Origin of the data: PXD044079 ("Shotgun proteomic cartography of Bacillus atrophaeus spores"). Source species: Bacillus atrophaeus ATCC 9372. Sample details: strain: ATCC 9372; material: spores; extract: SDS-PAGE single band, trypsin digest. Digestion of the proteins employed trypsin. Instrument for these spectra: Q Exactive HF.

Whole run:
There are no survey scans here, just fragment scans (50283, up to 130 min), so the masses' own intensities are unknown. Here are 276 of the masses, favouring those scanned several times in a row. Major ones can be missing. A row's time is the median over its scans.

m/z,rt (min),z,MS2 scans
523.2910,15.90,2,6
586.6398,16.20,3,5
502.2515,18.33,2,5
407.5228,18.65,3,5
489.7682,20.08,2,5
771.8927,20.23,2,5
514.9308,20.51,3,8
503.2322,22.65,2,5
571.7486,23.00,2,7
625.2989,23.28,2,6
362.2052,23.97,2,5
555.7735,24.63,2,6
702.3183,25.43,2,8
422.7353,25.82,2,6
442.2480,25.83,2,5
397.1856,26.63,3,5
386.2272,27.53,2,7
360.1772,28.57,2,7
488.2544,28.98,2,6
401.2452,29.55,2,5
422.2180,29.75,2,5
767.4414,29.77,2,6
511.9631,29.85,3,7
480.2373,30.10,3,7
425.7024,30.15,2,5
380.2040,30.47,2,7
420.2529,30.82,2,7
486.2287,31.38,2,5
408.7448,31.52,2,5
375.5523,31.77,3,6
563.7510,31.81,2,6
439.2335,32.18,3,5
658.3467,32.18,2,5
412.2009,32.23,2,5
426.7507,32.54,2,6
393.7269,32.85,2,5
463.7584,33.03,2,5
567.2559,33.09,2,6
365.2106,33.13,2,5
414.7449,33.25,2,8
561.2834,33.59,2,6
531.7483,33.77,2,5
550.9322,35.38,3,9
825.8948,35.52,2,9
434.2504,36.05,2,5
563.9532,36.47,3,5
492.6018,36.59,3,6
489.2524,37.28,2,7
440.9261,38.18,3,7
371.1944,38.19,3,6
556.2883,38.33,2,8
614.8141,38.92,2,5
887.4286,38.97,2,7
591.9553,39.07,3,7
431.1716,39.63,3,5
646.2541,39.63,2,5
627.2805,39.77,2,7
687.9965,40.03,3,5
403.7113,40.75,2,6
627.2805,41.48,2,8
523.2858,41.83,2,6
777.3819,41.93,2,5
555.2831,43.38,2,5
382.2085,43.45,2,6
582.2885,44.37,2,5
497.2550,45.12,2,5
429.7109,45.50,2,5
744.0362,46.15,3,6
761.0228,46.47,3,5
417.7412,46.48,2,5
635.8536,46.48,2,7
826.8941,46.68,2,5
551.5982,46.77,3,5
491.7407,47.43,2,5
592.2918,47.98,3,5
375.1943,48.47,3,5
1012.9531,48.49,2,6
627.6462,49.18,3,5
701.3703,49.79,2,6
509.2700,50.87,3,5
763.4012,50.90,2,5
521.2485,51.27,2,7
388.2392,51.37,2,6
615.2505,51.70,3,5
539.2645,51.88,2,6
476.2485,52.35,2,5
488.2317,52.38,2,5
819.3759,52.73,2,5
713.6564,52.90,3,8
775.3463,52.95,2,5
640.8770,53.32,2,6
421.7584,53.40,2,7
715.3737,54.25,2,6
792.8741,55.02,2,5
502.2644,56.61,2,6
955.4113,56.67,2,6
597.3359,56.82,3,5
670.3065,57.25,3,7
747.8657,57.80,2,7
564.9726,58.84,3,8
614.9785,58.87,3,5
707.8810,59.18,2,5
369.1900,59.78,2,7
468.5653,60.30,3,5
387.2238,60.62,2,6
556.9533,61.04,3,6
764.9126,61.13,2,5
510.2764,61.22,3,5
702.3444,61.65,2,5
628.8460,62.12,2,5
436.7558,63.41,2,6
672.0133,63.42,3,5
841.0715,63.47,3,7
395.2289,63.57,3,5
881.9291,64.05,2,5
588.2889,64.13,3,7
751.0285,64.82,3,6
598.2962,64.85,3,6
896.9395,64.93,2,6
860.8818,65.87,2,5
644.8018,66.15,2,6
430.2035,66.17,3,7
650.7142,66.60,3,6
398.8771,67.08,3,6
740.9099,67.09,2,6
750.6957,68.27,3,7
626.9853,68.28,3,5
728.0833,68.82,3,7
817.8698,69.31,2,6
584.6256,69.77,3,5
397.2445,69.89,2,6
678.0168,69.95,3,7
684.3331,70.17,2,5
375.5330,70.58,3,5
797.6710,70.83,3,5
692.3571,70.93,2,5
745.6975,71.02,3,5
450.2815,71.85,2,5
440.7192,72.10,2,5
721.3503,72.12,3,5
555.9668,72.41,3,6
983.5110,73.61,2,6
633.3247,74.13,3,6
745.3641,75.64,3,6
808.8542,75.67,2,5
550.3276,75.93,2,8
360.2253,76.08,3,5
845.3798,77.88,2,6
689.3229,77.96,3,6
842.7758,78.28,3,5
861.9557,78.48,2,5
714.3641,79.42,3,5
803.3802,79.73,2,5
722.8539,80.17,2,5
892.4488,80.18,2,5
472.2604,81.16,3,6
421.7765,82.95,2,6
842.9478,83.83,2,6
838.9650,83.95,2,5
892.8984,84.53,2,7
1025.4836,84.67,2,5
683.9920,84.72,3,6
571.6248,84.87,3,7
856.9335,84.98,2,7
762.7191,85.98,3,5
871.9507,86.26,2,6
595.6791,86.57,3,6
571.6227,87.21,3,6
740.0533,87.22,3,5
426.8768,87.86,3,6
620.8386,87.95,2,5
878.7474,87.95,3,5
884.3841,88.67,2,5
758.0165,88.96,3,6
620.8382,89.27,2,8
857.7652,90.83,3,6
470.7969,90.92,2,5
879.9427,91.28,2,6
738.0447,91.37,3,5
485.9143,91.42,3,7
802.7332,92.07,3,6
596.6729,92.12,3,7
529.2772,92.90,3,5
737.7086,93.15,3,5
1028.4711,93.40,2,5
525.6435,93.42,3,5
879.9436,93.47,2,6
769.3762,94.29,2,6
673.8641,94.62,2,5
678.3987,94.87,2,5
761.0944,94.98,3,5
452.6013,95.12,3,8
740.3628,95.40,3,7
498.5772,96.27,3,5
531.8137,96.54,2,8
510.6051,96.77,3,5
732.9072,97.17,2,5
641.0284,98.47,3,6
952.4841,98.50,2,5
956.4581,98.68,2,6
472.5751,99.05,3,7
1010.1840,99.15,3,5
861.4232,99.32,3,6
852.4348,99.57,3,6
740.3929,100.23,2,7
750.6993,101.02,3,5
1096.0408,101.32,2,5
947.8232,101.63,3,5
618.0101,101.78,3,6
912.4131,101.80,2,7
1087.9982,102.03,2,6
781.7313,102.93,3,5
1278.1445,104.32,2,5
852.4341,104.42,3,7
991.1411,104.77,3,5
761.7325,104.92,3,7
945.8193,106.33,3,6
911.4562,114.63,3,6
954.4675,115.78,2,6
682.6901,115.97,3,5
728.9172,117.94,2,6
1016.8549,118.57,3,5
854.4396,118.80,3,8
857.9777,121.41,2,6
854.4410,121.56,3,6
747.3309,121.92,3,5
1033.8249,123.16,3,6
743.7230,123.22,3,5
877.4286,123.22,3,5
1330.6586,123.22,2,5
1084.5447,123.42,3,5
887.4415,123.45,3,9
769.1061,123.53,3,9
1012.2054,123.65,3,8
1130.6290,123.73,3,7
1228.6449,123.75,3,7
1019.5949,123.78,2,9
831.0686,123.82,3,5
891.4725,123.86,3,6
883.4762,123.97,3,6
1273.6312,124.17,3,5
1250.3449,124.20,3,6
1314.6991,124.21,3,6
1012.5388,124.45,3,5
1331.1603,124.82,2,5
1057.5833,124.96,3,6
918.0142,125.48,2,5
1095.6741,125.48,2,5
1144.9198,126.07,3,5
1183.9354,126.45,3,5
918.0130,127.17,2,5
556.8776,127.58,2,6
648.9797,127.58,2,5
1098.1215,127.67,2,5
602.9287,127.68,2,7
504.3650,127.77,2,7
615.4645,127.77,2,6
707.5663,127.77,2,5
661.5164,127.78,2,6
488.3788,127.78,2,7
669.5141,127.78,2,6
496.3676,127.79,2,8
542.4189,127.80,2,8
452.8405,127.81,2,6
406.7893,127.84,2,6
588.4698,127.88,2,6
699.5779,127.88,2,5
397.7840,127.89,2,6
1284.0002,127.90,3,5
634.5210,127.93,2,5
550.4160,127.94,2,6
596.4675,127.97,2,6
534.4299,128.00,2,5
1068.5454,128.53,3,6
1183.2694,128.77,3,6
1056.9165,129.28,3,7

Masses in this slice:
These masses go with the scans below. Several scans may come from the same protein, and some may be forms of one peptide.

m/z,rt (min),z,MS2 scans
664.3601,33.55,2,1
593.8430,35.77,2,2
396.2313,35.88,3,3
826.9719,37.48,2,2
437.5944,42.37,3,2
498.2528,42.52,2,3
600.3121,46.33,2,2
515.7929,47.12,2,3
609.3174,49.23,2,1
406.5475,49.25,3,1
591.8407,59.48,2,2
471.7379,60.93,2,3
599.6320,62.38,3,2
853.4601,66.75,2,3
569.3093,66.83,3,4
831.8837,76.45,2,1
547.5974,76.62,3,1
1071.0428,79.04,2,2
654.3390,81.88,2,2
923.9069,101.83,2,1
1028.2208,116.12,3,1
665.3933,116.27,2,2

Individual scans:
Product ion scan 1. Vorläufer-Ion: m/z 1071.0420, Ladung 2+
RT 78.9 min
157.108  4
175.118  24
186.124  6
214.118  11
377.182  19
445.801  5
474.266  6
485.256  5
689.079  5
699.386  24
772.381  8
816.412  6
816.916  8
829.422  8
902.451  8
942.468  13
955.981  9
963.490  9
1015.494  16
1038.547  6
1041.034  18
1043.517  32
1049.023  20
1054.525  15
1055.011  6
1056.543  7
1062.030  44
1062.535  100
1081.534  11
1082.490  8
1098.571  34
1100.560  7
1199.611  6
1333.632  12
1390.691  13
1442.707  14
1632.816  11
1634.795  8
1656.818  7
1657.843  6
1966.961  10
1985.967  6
Suggested sequence: NVYLTSLHDRNETLFYR
How sure: 0.99
Peak labels: 1062.535 (parent-NH3++), 1062.030 (parent-H2O++), 1098.571 (y8), 1043.517 (b9), 175.118 (y1), 699.386 (y5), 377.182 (b3), 1442.707 (b12), 942.468 (y7), 1333.632 (y10-NH3), 214.118 (b2), 1081.534 (y8-NH3), 1966.961 (b16), 955.981 (y15-NH3++), 1634.795 (y13-NH3), 902.451 (b15++), 772.381 (b13++), 1656.818 (b14), 186.124 (a2), 1199.611 (b10), 485.256 (y3), 157.108 (y1-H2O)

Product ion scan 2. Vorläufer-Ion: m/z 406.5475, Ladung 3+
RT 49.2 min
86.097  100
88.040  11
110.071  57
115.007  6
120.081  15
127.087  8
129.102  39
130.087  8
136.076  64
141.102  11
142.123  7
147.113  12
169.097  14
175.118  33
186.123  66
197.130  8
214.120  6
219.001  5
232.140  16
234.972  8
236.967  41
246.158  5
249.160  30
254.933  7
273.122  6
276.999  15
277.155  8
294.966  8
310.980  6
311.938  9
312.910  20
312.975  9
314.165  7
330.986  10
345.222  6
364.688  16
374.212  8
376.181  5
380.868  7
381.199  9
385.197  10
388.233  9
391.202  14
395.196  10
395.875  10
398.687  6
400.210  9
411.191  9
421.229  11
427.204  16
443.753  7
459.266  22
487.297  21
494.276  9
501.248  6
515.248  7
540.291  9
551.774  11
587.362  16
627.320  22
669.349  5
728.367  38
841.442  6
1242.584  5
Suggested sequence: NVYLTSLHDR
How sure: 0.99
Peak labels: 86.097 (immonium L/I), 186.123 (a2), 136.076 (immonium Y), 110.071 (immonium H), 728.367 (y6), 175.118 (y1), 249.160 (internal YL-CO), 627.320 (y5), 427.204 (y3), 364.688 (y6++), 421.229 (y7++), 88.040 (immonium D), 540.291 (y4), 277.155 (internal YL), 314.165 (y5++), 214.120 (b2), 273.122 (y2-NH3)

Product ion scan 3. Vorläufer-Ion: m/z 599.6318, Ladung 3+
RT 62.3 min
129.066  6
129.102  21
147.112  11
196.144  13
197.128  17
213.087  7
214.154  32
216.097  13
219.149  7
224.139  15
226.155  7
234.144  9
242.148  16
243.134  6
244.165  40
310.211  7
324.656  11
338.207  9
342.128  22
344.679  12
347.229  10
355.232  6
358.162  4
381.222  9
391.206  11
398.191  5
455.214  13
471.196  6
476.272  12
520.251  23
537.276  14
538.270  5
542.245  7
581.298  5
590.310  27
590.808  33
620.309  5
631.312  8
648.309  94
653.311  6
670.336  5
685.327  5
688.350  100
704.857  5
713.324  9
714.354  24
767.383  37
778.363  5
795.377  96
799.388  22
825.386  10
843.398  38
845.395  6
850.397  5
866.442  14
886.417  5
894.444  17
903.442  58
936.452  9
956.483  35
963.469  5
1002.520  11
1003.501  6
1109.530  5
Suggested sequence: RAYEQFVSQPDELSK
How sure: 0.99
Peak labels: 688.350 (y6), 795.377 (b6), 648.309 (b5), 903.442 (y8), 767.383 (a6), 520.251 (b4), 342.128 (internal PDE), 799.388 (y7-NH3), 129.102 (y1-H2O), 894.444 (b7), 455.214 (internal PDEL), 216.097 (internal SQ), 476.272 (y4), 344.679 (y6++), 324.656 (b5++), 391.206 (b3), 147.112 (y1), 347.229 (y3), 234.144 (y2), 213.087 (internal PD), 542.245 (internal PDELS), 243.134 (internal EL), 670.336 (y6-H2O), 963.469 (b8-H2O), 886.417 (y8-NH3), 398.191 (b6++), 1109.530 (b9), 358.162 (internal DEL)
Apparently also in the isolation window: QLIEDAFHPK (2+), giving 242.148 (b2), 244.165 (y2), 355.232 (b3), 381.222 (y3), 714.354 (y6), 843.398 (y7), 956.483 (y8)

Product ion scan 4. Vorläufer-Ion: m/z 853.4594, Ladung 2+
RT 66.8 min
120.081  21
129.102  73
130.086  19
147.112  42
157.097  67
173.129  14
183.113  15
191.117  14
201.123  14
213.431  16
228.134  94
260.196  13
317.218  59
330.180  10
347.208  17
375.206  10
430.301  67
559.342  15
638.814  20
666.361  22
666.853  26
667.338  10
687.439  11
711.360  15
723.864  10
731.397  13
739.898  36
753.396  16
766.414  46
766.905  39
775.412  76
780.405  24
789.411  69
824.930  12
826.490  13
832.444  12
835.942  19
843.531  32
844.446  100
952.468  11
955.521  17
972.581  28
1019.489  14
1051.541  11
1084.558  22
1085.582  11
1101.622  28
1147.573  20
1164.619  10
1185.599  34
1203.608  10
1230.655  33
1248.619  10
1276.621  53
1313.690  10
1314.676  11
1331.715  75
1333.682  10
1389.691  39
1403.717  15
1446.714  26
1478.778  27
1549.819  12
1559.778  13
Suggested sequence: GVAFTEEERKELGLK
How sure: 0.99
Peak labels: 844.446 (parent-H2O++), 228.134 (b3), 775.412 (y13++), 1331.715 (y11), 129.102 (a2), 430.301 (y4), 157.097 (b2), 317.218 (y3), 1276.621 (b11), 766.414 (y13-H2O++), 147.112 (y1), 766.905 (y13-NH3++), 1389.691 (b12), 739.898 (y12++), 1230.655 (y10), 843.531 (y7), 972.581 (y8), 1101.622 (y9), 1478.778 (y12), 1446.714 (b13), 780.405 (b14++), 666.361 (y11++), 120.081 (immonium F), 1147.573 (b10), 638.814 (b11++), 130.086 (y1-NH3), 347.208 (a4), 559.342 (y5), 1019.489 (b9), 260.196 (y2), 1549.819 (y13), 1314.676 (y11-NH3), 687.439 (y6), 1248.619 (a11), 1313.690 (y11-H2O), 375.206 (b4), 723.864 (b13++)
Apparently also in the isolation window: TVVGGQIVYEKEDRL (2+), giving 201.123 (b2), 789.411 (y6), 952.468 (y7), 1051.541 (y8), 1164.619 (y9)

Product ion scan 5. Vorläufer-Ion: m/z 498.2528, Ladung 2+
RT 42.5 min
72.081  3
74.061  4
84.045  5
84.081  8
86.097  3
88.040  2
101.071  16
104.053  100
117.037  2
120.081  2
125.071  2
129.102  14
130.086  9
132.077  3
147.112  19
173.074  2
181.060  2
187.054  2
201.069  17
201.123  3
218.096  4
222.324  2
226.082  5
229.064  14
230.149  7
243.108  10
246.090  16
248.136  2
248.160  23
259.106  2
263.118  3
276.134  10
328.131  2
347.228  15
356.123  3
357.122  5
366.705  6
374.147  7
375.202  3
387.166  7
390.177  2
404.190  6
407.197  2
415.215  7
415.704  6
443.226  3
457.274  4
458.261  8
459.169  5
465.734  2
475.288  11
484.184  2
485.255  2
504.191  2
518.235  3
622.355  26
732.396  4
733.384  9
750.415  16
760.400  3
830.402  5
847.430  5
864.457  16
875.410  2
Suggested sequence: MNQFQVTK
How sure: 0.99
Peak labels: 104.053 (immonium M), 622.355 (y5), 248.160 (y2), 147.112 (y1), 246.090 (b2), 864.457 (y7), 750.415 (y6), 101.071 (immonium Q), 347.228 (y3), 229.064 (b2-NH3), 129.102 (y1-H2O), 475.288 (y4), 243.108 (internal NQ), 276.134 (internal QF), 733.384 (y6-NH3), 130.086 (y1-NH3), 458.261 (y4-NH3), 84.081 (immonium K-NH3), 374.147 (b3), 230.149 (y2-H2O), 404.190 (internal QFQ), 366.705 (y6-H2O++), 847.430 (y7-NH3), 357.122 (b3-NH3), 84.045 (immonium Q-NH3), 457.274 (y4-H2O), 732.396 (y6-H2O), 74.061 (immonium T), 218.096 (a2), 72.081 (immonium V), 201.123 (internal VT), 518.235 (internal NQFQ), 375.202 (internal FQV), 390.177 (internal NQF), 120.081 (immonium F), 504.191 (b4-NH3)

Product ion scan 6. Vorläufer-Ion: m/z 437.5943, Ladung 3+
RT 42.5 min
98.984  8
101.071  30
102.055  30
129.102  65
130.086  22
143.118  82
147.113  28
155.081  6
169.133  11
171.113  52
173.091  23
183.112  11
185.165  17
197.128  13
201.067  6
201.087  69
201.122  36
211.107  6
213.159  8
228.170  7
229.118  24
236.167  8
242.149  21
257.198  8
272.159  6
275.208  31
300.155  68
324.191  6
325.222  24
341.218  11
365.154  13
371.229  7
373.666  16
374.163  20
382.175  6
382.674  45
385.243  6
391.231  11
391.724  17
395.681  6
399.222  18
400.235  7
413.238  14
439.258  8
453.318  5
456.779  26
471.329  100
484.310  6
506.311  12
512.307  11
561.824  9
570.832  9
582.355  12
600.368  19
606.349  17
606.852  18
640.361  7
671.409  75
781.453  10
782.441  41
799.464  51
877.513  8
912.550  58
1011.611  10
Suggested sequence: VAEVLQAEPVKK
How sure: 0.99
Peak labels: 471.329 (y4), 143.118 (a2), 671.409 (y6), 201.087 (internal AE), 300.155 (b3), 129.102 (y1-H2O), 912.550 (y8), 171.113 (b2), 799.464 (y7), 782.441 (y7-NH3), 201.122 (internal EV-CO), 275.208 (y2), 101.071 (immonium Q), 102.055 (immonium E), 147.113 (y1), 456.779 (y8++), 325.222 (internal PVK), 229.118 (internal EV), 173.091 (internal AE-CO), 130.086 (y1-NH3), 242.149 (internal LQ), 600.368 (y5), 399.222 (b4), 606.852 (y11++ M+1), 185.165 (internal VL-CO), 606.349 (y11++), 391.724 (y7-NH3++), 413.238 (internal AEVL), 197.128 (internal PV), 506.311 (y9++), 582.355 (y5-H2O), 512.307 (b5), 341.218 (internal VLQ), 391.231 (y7-H2O++), 169.133 (internal PV-CO), 781.453 (y7-H2O), 1011.611 (y9), 561.824 (y10-H2O++), 570.832 (y10++), 257.198 (y2-H2O), 236.167 (y4++), 213.159 (internal VL), 400.235 (y7++), 640.361 (b6), 228.170 (internal VK), 371.229 (a4), 211.107 (internal EV-H2O), 272.159 (a3), 484.310 (a5), 453.318 (y4-H2O)

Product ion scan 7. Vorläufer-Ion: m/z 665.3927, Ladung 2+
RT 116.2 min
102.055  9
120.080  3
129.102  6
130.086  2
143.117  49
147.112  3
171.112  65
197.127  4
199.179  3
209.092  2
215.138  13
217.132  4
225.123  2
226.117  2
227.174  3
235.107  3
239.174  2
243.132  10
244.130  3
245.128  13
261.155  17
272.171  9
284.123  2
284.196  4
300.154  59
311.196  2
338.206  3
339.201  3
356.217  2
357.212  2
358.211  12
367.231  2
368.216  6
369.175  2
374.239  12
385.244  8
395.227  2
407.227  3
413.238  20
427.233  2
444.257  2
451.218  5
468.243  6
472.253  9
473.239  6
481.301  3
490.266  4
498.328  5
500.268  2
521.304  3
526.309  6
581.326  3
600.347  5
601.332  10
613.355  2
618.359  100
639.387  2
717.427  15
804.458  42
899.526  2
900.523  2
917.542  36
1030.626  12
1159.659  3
Suggested sequence: GLEILSVPFLNK
How sure: 0.99
Peak labels: 618.359 (y5), 171.112 (b2), 300.154 (b3), 143.117 (a2), 804.458 (y7), 917.542 (y8), 413.238 (b4), 261.155 (y2), 717.427 (y6), 245.128 (internal PF), 215.138 (internal LE-CO), 1030.626 (y9), 358.211 (internal PFL), 374.239 (y3), 243.132 (internal LE), 601.332 (y5-NH3), 472.253 (internal PFLN), 102.055 (immonium E), 385.244 (a4), 129.102 (y1-H2O), 197.127 (internal VP), 217.132 (internal PF-CO), 147.112 (y1), 521.304 (y4), 338.206 (internal LEI-H2O), 199.179 (internal IL-CO), 244.130 (y2-NH3), 120.080 (immonium F), 227.174 (internal IL), 1159.659 (y10), 356.217 (internal LEI), 900.523 (y8-NH3), 357.212 (y3-NH3), 899.526 (y8-H2O), 395.227 (b4-H2O), 613.355 (b6), 225.123 (internal LE-H2O), 130.086 (y1-NH3)

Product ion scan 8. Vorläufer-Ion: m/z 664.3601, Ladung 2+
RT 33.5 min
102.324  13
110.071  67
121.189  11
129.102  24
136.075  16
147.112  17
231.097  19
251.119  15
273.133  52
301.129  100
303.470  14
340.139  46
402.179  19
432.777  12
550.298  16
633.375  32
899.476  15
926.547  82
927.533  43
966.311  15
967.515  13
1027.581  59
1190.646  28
Suggested sequence: HYTPEQLVGRK
How sure: 0.90
Peak labels: 301.129 (b2), 926.547 (y8), 110.071 (immonium H), 1027.581 (y9), 273.133 (a2), 1190.646 (y10), 129.102 (y1-H2O), 402.179 (b3), 147.112 (y1), 136.075 (immonium Y)

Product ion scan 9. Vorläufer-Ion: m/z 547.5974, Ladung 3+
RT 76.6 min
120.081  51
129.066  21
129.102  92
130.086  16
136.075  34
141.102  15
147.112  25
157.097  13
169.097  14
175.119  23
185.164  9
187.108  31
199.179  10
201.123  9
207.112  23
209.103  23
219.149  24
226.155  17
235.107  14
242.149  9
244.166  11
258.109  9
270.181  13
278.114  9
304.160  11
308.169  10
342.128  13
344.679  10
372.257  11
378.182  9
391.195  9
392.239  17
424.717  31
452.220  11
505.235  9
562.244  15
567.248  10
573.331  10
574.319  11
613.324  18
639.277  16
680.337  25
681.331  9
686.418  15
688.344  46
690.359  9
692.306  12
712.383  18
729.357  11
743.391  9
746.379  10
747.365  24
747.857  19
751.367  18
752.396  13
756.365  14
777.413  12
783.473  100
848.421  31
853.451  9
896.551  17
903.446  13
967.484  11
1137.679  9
Against scan 3, this peptide measures about 156.10 Da lighter. Recurring here: that scan's y1, y6, y6++ and y8. Shifted by that mass: scan 3's b3 to 235.107 (b2 here), b6 to 639.277 (b5 here).
Suggested sequence: AYEQFVSQPDELSK
How sure: 0.90
Peak labels: 129.102 (y1-H2O), 120.081 (immonium F), 688.344 (y6), 136.075 (immonium Y), 147.112 (y1), 207.112 (a2), 639.277 (b5), 130.086 (y1-NH3), 235.107 (b2), 903.446 (y8), 342.128 (internal PDE), 452.220 (y8++), 344.679 (y6++)

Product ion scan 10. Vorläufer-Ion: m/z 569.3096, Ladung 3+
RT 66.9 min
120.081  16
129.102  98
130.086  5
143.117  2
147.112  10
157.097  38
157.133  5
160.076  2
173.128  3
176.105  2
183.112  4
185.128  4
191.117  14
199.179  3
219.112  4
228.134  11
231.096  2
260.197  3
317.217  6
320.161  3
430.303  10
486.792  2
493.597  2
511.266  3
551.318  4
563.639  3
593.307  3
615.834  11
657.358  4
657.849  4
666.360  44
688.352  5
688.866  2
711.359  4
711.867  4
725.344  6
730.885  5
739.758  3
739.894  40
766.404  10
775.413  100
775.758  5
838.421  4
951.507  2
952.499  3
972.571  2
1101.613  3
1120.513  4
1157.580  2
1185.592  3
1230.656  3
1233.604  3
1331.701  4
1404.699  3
The same neutral mass as scan 4, at another charge and at about the same time. The peaks in common include scan 4's y4, y8, y9, y10, y11, y11++, y12++ and y13++.
Suggested sequence: GVAFTEEERKELGLK
How sure: 0.99
Peak labels: 775.413 (y13++), 129.102 (a2), 666.360 (y11++), 739.894 (y12++), 157.097 (b2), 120.081 (immonium F), 191.117 (internal AF-CO), 228.134 (b3), 615.834 (y10++), 430.303 (y4), 766.404 (y13-H2O++), 147.112 (y1), 317.217 (y3), 730.885 (y12-H2O++), 130.086 (y1-NH3), 657.849 (y11-NH3++), 551.318 (y9++), 219.112 (internal AF), 657.358 (y11-H2O++), 1331.701 (y11), 320.161 (internal AFT), 260.197 (y2), 1230.656 (y10), 563.639 (parent-NH3+++), 1101.613 (y9), 486.792 (y8++), 972.571 (y8), 493.597 (y12+++), 231.096 (internal TE)

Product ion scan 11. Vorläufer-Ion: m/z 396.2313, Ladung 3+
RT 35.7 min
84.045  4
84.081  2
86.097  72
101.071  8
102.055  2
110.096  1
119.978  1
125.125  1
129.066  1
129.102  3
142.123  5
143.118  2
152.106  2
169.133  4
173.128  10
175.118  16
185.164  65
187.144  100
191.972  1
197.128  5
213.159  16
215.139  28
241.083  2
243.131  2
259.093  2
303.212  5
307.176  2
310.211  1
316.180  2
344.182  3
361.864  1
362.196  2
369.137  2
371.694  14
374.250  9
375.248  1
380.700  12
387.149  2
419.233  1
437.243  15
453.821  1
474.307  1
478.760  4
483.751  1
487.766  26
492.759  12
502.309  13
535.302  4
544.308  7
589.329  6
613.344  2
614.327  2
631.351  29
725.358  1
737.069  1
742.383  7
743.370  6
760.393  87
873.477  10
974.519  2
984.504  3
Suggested sequence: VLTIEEQAKR
How sure: 0.99
Peak labels: 187.144 (internal LT-CO), 760.393 (y6), 86.097 (immonium L/I), 185.164 (a2), 631.351 (y5), 215.139 (internal LT), 487.766 (y8++), 175.118 (y1), 213.159 (b2), 437.243 (y7++), 371.694 (y6-H2O++), 502.309 (y4), 380.700 (y6++), 873.477 (y7), 374.250 (y3), 101.071 (immonium Q), 544.308 (y9++), 742.383 (y6-H2O), 743.370 (y6-NH3), 197.128 (internal LT-H2O), 303.212 (y2), 535.302 (y9-H2O++), 478.760 (y8-H2O++), 84.045 (immonium E-H2O), 344.182 (internal TIE), 84.081 (immonium K-NH3), 307.176 (y5-H2O++), 316.180 (y5++), 241.083 (internal EE-H2O), 102.055 (immonium E), 243.131 (internal IE), 613.344 (y5-H2O), 259.093 (internal EE), 614.327 (y5-NH3), 369.137 (internal EEQ-H2O), 387.149 (internal EEQ), 974.519 (y8)

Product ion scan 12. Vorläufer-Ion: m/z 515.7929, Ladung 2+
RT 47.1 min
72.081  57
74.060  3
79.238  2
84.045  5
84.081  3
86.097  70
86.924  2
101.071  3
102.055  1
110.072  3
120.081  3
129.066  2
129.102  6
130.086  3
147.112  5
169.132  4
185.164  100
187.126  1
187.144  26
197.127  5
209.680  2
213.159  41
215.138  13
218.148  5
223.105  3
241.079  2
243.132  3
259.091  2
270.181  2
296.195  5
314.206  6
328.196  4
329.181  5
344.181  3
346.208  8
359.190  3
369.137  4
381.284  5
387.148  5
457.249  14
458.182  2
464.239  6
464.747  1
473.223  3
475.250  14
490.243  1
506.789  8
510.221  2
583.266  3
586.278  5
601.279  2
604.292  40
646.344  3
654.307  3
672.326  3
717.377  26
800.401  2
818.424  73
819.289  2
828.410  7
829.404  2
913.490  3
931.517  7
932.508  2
Against scan 11, this peptide measures about 156.10 Da lighter. Shared peaks include that scan's b2. Moved by the same mass: scan 11's y2 to 147.112 (y1 here), y3 to 218.148 (y2 here), y4 to 346.208 (y3 here), y5 to 475.250 (y4 here), y6 to 604.292 (y5 here).
Suggested sequence: VLTIEEQAK
How sure: 0.99
Peak labels: 185.164 (a2), 818.424 (y7), 86.097 (immonium L/I), 72.081 (immonium V), 213.159 (b2), 604.292 (y5), 187.144 (internal LT-CO), 717.377 (y6), 475.250 (y4), 215.138 (internal LT), 506.789 (parent-H2O++), 346.208 (y3), 931.517 (y8), 129.102 (y1-H2O), 314.206 (b3), 586.278 (y5-H2O), 218.148 (y2), 197.127 (internal LT-H2O), 387.148 (internal EEQ), 296.195 (b3-H2O), 84.045 (immonium E-H2O), 329.181 (y3-NH3), 147.112 (y1), 369.137 (internal EEQ-H2O), 328.196 (y3-H2O), 913.490 (y8-H2O), 84.081 (immonium K-NH3), 473.223 (internal TIEE), 344.181 (internal TIE), 74.060 (immonium T), 101.071 (immonium Q), 130.086 (y1-NH3), 359.190 (y6++), 243.132 (internal IE), 241.079 (internal EE-H2O), 800.401 (y7-H2O), 259.091 (internal EE), 102.055 (immonium E)

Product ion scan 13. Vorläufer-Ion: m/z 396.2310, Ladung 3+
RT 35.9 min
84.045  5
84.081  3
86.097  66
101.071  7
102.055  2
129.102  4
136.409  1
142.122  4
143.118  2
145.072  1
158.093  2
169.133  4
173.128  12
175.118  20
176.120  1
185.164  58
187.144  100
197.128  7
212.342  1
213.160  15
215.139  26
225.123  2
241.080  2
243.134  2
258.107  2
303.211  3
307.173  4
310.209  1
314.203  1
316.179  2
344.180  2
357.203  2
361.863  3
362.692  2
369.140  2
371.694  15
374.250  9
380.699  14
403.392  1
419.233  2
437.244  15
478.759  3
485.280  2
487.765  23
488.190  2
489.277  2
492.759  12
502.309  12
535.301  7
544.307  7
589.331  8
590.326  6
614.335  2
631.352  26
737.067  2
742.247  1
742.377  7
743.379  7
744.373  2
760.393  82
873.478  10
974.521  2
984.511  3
The same precursor as scan 11 and at about the same time. Shared peaks include that scan's y5++, y6, y6++, y7, y7++, y8, y8++ and y9++.
Suggested sequence: VLTIEEQAKR
How sure: 0.99
Peak labels: 187.144 (internal LT-CO), 760.393 (y6), 86.097 (immonium L/I), 185.164 (a2), 631.352 (y5), 215.139 (internal LT), 487.765 (y8++), 175.118 (y1), 213.160 (b2), 437.244 (y7++), 371.694 (y6-H2O++), 380.699 (y6++), 502.309 (y4), 873.478 (y7), 374.250 (y3), 544.307 (y9++), 535.301 (y9-H2O++), 197.128 (internal LT-H2O), 742.377 (y6-H2O), 101.071 (immonium Q), 84.045 (immonium E-H2O), 307.173 (y5-H2O++), 303.211 (y2), 84.081 (immonium K-NH3), 478.759 (y8-H2O++), 243.134 (internal IE), 344.180 (internal TIE), 974.521 (y8), 225.123 (internal IE-H2O), 485.280 (y4-NH3), 316.179 (y5++), 158.093 (y1-NH3), 258.107 (internal EQ), 102.055 (immonium E), 176.120 (y1 M+1), 314.203 (b3)

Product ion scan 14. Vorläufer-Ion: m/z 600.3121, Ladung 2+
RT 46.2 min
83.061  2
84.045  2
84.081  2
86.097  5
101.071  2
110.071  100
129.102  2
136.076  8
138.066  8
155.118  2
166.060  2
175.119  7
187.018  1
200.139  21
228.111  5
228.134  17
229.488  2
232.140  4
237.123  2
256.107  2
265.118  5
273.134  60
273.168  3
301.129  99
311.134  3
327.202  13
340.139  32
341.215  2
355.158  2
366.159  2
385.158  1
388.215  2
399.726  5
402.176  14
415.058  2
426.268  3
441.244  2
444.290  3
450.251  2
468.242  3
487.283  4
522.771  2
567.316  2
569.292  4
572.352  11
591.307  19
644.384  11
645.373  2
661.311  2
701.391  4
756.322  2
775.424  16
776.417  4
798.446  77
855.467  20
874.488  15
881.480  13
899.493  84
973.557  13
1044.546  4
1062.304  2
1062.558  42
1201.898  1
Relative to scan 8, the neutral mass is about 128.10 Da lighter. The peaks in common include that scan's b2 and b3. Moved by the same mass: scan 8's y8 to 798.446 (y7 here), y9 to 899.493 (y8 here), y10 to 1062.558 (y9 here).
Suggested sequence: HYTPEQLVGR
How sure: 0.99
Peak labels: 110.071 (immonium H), 301.129 (b2), 899.493 (y8), 798.446 (y7), 273.134 (a2), 1062.558 (y9), 591.307 (parent-H2O++), 402.176 (b3), 881.480 (y8-H2O), 572.352 (y5), 136.076 (immonium Y), 175.119 (y1), 399.726 (y7++), 86.097 (immonium L/I), 265.118 (internal YT), 701.391 (y6), 232.140 (y2), 1044.546 (y9-H2O), 468.242 (internal PEQL), 444.290 (y4), 522.771 (y9-H2O++), 341.215 (internal QLV), 450.251 (y8++), 237.123 (internal YT-CO), 101.071 (immonium Q), 756.322 (b6), 441.244 (y8-H2O++), 567.316 (internal PEQLV), 84.045 (immonium E-H2O), 355.158 (internal PEQ)
Apparently also in the isolation window: NIVVMGVANKR (2+), giving 228.134 (b2), 327.202 (b3), 426.268 (b4), 644.384 (y6), 775.424 (y7), 874.488 (y8), 973.557 (y9)

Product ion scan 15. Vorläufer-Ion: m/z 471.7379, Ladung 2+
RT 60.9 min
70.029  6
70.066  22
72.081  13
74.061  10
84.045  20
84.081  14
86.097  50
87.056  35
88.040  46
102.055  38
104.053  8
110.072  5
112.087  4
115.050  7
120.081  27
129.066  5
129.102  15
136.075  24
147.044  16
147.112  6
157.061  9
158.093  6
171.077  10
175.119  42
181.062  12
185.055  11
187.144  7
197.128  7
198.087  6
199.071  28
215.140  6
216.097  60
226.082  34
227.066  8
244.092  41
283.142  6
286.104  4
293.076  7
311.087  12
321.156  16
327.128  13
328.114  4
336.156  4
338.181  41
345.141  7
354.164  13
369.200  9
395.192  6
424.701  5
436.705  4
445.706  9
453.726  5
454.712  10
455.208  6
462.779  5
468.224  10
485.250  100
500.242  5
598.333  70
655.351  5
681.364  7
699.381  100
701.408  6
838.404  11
Compared with scan 1, the neutral mass is about 1198.61 Da lighter. The peaks in common include scan 1's y1, y3 and y5. Moved by the same mass: scan 1's b12 to 244.092 (b2 here).
Suggested sequence: NETLFYR
How sure: 0.99
Peak labels: 699.381 (y5), 485.250 (y3), 598.333 (y4), 216.097 (a2), 86.097 (immonium L/I), 175.119 (y1), 244.092 (b2), 338.181 (y2), 102.055 (immonium E), 87.056 (a1), 226.082 (b2-H2O), 120.081 (immonium F), 136.075 (immonium Y), 84.045 (immonium E-H2O), 321.156 (y2-NH3), 327.128 (b3-H2O), 74.061 (immonium T), 468.224 (y3-NH3), 227.066 (b2-NH3), 681.364 (y5-H2O), 345.141 (b3), 187.144 (internal TL-CO), 197.128 (internal TL-H2O), 158.093 (y1-NH3), 215.140 (internal TL), 328.114 (b3-NH3), 112.087 (immonium R-NH3)

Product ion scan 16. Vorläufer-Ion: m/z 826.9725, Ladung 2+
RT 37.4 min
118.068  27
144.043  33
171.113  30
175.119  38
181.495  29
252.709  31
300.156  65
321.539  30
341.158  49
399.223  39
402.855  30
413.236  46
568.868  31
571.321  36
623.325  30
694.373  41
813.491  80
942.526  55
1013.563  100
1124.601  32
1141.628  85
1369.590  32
Relative to scan 6, the neutral mass is about 342.17 Da heavier. Recurring here: scan 6's b2, b3 and b4. Moved by the same mass, divided by the ion's charge: that scan's y4 to 813.491 (y7 here), y5 to 942.526 (y8 here), y6 to 1013.563 (y9 here), y7 to 1141.628 (y10 here), y7++ to 571.321 (y10++ here).
Suggested sequence: VAEVLQAEPVKKADR
How sure: 0.99
Peak labels: 1013.563 (y9), 1141.628 (y10), 813.491 (y7), 300.156 (b3), 942.526 (y8), 413.236 (internal AEVL), 694.373 (b7-NH3), 399.223 (b4), 175.119 (y1), 571.321 (y10++), 1124.601 (y10-NH3), 171.113 (b2)

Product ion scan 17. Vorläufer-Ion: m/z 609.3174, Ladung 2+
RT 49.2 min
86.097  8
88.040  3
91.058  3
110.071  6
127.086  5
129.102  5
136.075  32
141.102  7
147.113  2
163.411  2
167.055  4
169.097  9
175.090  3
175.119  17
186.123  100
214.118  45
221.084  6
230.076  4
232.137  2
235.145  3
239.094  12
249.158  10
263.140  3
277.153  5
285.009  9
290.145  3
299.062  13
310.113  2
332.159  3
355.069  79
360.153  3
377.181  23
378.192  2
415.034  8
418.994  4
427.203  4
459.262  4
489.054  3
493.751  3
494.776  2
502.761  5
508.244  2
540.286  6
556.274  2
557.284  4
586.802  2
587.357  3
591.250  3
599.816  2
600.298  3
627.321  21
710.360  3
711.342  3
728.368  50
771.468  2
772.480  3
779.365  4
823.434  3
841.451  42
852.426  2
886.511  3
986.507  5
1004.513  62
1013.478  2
Same neutral mass as scan 2, at another charge and at about the same time. Shared peaks include that scan's b2, y1, y3, y4, y5 and y6.
Suggested sequence: NVYLTSLHDR
How sure: 0.99
Peak labels: 186.123 (a2), 1004.513 (y8), 728.368 (y6), 214.118 (b2), 841.451 (y7), 136.075 (immonium Y), 377.181 (b3), 627.321 (y5), 175.119 (y1), 249.158 (internal YL-CO), 86.097 (immonium L/I), 110.071 (immonium H), 540.286 (y4), 502.761 (y8++), 986.507 (y8-H2O), 277.153 (internal YL), 427.203 (y3), 263.140 (internal VY), 493.751 (y8-H2O++), 360.153 (b3-NH3), 711.342 (y6-NH3), 290.145 (y2), 710.360 (y6-H2O), 823.434 (y7-H2O), 88.040 (immonium D), 235.145 (internal VY-CO)

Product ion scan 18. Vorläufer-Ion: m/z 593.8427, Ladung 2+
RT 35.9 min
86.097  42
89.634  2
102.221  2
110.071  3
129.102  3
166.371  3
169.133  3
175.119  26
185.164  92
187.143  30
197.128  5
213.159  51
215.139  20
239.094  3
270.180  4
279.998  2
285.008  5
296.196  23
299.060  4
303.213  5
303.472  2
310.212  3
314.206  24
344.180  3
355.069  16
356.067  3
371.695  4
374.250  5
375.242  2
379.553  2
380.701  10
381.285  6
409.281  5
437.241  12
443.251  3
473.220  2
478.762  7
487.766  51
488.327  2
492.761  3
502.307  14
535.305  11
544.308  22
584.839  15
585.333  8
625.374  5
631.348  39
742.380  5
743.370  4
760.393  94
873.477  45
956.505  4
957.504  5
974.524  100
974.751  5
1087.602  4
The same neutral mass as scan 13, in a different charge state and at about the same time. Recurring here: scan 13's y5, y6, y6++, y7, y7++, y8, y8++ and y9++.
Suggested sequence: VLTIEEQAKR
How sure: 0.99
Peak labels: 974.524 (y8), 760.393 (y6), 185.164 (a2), 487.766 (y8++), 213.159 (b2), 873.477 (y7), 86.097 (immonium L/I), 631.348 (y5), 187.143 (internal LT-CO), 175.119 (y1), 314.206 (b3), 296.196 (b3-H2O), 544.308 (y9++), 215.139 (internal LT), 584.839 (parent-H2O++), 502.307 (y4), 437.241 (y7++), 535.305 (y9-H2O++), 380.701 (y6++), 585.333 (parent-NH3++), 478.762 (y8-H2O++), 303.213 (y2), 742.380 (y6-H2O), 957.504 (y8-NH3), 374.250 (y3), 197.128 (internal LT-H2O), 409.281 (b4-H2O), 743.370 (y6-NH3), 1087.602 (y9), 371.695 (y6-H2O++), 956.505 (y8-H2O), 344.180 (internal TIE), 473.220 (internal TIEE)

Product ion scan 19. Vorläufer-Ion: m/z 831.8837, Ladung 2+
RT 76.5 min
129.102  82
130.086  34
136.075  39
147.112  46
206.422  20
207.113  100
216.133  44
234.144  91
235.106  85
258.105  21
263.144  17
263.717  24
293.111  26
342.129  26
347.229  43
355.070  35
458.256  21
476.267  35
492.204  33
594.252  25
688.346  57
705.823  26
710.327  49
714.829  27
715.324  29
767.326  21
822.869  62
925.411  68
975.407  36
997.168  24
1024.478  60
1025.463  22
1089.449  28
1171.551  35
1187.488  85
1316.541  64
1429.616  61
Relative to scan 9, this peptide measures about 21.98 Da heavier. The peaks in common include that scan's b2 and y1. Moved by the same mass: scan 9's y6 to 710.327, y8 to 925.411.
Suggested sequence: AYEQFVSQPDELSK + a sodium ion in place of a proton (+21.982 Da) (site open)
How sure: 0.90
Peak labels: 207.113 (a2), 234.144 (y2), 1187.488 (b10), 235.106 (b2), 129.102 (y1-H2O), 925.411 (y8), 1316.541 (b11), 822.869 (parent-H2O++), 1429.616 (b12), 1024.478 (y9), 710.327 (y6), 147.112 (y1), 216.133 (y2-H2O), 347.229 (y3), 136.075 (immonium Y), 1171.551 (y10), 476.267 (y4), 130.086 (y1-NH3), 492.204 (b4), 714.829 (y12++), 293.111 (internal YE), 705.823 (y12-H2O++), 258.105 (internal EQ), 458.256 (y4-H2O)

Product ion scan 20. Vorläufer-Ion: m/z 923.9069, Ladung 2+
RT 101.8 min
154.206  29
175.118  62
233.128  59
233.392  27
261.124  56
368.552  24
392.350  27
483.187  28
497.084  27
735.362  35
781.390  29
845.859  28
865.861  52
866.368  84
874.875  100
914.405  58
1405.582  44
Suggested sequence: no peptide assigned

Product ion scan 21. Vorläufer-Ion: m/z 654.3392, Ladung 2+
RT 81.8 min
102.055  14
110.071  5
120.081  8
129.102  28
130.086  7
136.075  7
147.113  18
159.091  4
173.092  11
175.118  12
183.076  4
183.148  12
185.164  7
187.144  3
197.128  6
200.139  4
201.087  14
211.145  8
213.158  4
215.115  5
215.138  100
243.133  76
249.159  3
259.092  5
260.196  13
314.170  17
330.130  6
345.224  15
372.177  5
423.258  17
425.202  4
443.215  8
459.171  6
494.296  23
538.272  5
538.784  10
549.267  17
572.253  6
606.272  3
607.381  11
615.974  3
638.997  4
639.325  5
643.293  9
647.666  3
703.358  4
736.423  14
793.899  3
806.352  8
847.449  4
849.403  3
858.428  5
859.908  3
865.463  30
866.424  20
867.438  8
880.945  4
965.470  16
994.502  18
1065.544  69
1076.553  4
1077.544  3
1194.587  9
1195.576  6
Suggested sequence: LEAEEEIAYIK
How sure: 0.99
Peak labels: 215.138 (a2), 243.133 (b2), 1065.544 (y9), 865.463 (y7), 129.102 (y1-H2O), 494.296 (y4), 147.113 (y1), 994.502 (y8), 423.258 (y3), 314.170 (b3), 102.055 (immonium E), 736.423 (y6), 201.087 (internal EA), 260.196 (y2), 173.092 (internal EA-CO), 607.381 (y5), 1194.587 (y10), 443.215 (b4), 130.086 (y1-NH3), 136.075 (immonium Y), 459.171 (internal EAEE), 330.130 (internal EAE), 572.253 (b5), 259.092 (internal EE), 372.177 (internal EEI), 425.202 (b4-H2O), 183.076 (internal EA-H2O), 847.449 (y7-H2O)

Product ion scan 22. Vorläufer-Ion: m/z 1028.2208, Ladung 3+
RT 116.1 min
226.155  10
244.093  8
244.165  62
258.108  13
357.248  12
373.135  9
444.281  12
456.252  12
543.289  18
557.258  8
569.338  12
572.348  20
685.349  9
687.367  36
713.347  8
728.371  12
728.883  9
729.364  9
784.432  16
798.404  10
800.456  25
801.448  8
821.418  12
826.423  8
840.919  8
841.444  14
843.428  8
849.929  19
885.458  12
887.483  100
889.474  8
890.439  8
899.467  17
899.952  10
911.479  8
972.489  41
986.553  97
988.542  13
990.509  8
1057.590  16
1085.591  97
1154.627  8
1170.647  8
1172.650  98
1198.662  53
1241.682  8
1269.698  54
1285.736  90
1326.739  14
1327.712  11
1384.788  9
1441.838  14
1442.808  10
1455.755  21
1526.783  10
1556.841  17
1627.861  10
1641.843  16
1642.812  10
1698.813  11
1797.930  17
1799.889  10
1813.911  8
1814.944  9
Suggested sequence: LRGELSQGMILAGEADGVLSVVSIDQSLPK
How sure: 0.99
Peak labels: 887.483 (y8), 1172.650 (y11), 986.553 (y9), 1085.591 (b10), 1285.736 (y12), 244.165 (y2), 1269.698 (b12), 1198.662 (b11), 972.489 (b9), 687.367 (y6), 800.456 (y7), 1455.755 (b14), 572.348 (y5), 849.929 (b17++), 543.289 (b10++), 899.467 (b18++), 1797.930 (b18), 1556.841 (y15), 784.432 (b7), 1641.843 (b16), 1326.739 (b13), 841.444 (b8), 1441.838 (y14), 258.108 (internal AGE), 728.371 (b14++), 456.252 (b4), 569.338 (b5), 357.248 (y3), 821.418 (b16++), 444.281 (y4), 226.155 (y2-H2O), 1526.783 (b15), 1627.861 (y16), 373.135 (internal GEAD), 1384.788 (y13), 244.093 (internal DQ), 890.439 (b18-H2O++), 990.509 (b20-H2O++), 840.919 (b17-H2O++), 1154.627 (y11-H2O)

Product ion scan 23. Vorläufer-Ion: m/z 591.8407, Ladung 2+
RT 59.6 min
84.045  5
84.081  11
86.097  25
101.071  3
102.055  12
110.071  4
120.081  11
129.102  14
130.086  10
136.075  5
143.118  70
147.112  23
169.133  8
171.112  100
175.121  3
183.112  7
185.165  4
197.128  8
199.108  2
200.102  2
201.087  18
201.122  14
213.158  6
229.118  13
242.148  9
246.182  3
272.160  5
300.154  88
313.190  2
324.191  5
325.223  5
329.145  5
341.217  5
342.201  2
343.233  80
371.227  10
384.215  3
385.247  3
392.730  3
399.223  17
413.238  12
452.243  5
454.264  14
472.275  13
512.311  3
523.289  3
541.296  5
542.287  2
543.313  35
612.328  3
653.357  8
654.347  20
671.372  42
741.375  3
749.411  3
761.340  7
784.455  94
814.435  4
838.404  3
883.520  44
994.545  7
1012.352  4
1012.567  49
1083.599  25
Relative to scan 6, the neutral mass is about 128.09 Da lighter. The peaks in common include scan 6's b2, b3, b4, b5 and y1. Shifted by that mass: scan 6's y4 to 343.233 (y3 here), y5 to 472.275 (y4 here), y6 to 543.313 (y5 here), y7 to 671.372 (y6 here), y8 to 784.455 (y7 here).
Suggested sequence: VAEVLQAEPVK
How sure: 0.99
Peak labels: 171.112 (b2), 784.455 (y7), 300.154 (b3), 343.233 (y3), 143.118 (a2), 1012.567 (y9), 883.520 (y8), 671.372 (y6), 543.313 (y5), 1083.599 (y10), 86.097 (immonium L/I), 147.112 (y1), 654.347 (y6-NH3), 201.087 (internal AE), 399.223 (b4), 201.122 (internal EV-CO), 454.264 (y4-H2O), 129.102 (y1-H2O), 229.118 (internal EV), 472.275 (y4), 102.055 (immonium E), 413.238 (internal AEVL), 84.081 (immonium K-NH3), 130.086 (y1-NH3), 371.227 (a4), 242.148 (internal LQ), 653.357 (y6-H2O), 169.133 (internal PV-CO), 197.128 (internal PV), 994.545 (y9-H2O), 213.158 (internal VL), 341.217 (internal VLQ), 272.160 (y5++), 329.145 (internal QAE), 324.191 (internal EVL-H2O), 325.223 (y3-H2O), 84.045 (immonium E-H2O), 185.165 (internal VL-CO), 512.311 (b5), 392.730 (y7++), 101.071 (immonium Q), 246.182 (y2), 384.215 (y7-NH3++), 342.201 (internal EVL), 200.102 (internal QA)

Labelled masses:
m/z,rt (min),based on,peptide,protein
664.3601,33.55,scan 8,HYTPEQLVGRK,metG
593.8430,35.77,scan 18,VLTIEEQAKR,Malate dehydrogenase (A0ABM5M063)
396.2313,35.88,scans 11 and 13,VLTIEEQAKR,Malate dehydrogenase (A0ABM5M063)
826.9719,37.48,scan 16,VAEVLQAEPVKKADR,metG
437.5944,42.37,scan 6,VAEVLQAEPVKK,metG
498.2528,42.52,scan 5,MNQFQVTK,Malate dehydrogenase (A0ABM5M063)
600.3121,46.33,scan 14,HYTPEQLVGR,metG
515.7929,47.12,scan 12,VLTIEEQAK,Malate dehydrogenase (A0ABM5M063)
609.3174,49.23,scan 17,NVYLTSLHDR,Malate dehydrogenase (A0ABM5M063)
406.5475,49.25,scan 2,NVYLTSLHDR,Malate dehydrogenase (A0ABM5M063)
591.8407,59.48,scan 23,VAEVLQAEPVK,metG
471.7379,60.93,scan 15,NETLFYR,Malate dehydrogenase (A0ABM5M063)
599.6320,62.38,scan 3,RAYEQFVSQPDELSK,Malate dehydrogenase (A0ABM5M063)
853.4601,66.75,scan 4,GVAFTEEERKELGLK,Malate dehydrogenase (A0ABM5M063)
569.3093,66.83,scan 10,GVAFTEEERKELGLK,Malate dehydrogenase (A0ABM5M063)
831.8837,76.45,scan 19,AYEQFVSQPDELSK with a sodium ion in place of a proton (+21.982 Da) (unlocalised),Malate dehydrogenase (A0ABM5M063)
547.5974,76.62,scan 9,AYEQFVSQPDELSK,Malate dehydrogenase (A0ABM5M063)
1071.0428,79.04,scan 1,NVYLTSLHDRNETLFYR,Malate dehydrogenase (A0ABM5M063)
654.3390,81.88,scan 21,LEAEEEIAYIK,metG
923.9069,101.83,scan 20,no label,-
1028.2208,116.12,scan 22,LRGELSQGMILAGEADGVLSVVSIDQSLPK,metG
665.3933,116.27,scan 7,GLEILSVPFLNK,Malate dehydrogenase (A0ABM5M063)

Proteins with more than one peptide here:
- Scans 1, 2, 3, 4, 5, 7, 9, 10, 11, 12, 13, 15, 17, 18 and 19: 10 peptides of Malate dehydrogenase (BATR1942_12745, A0ABM5M063). These scans cover residues 1-8, 18-44 and 51-91 of its 566 residues.
- Scans 6, 8, 14, 16, 21, 22 and 23: 7 peptides of Methionine--tRNA ligase (metG, A0ABM5M3D2). These scans cover residues 523-533, 572-586, 608-618 and 630-659 of its 664 residues.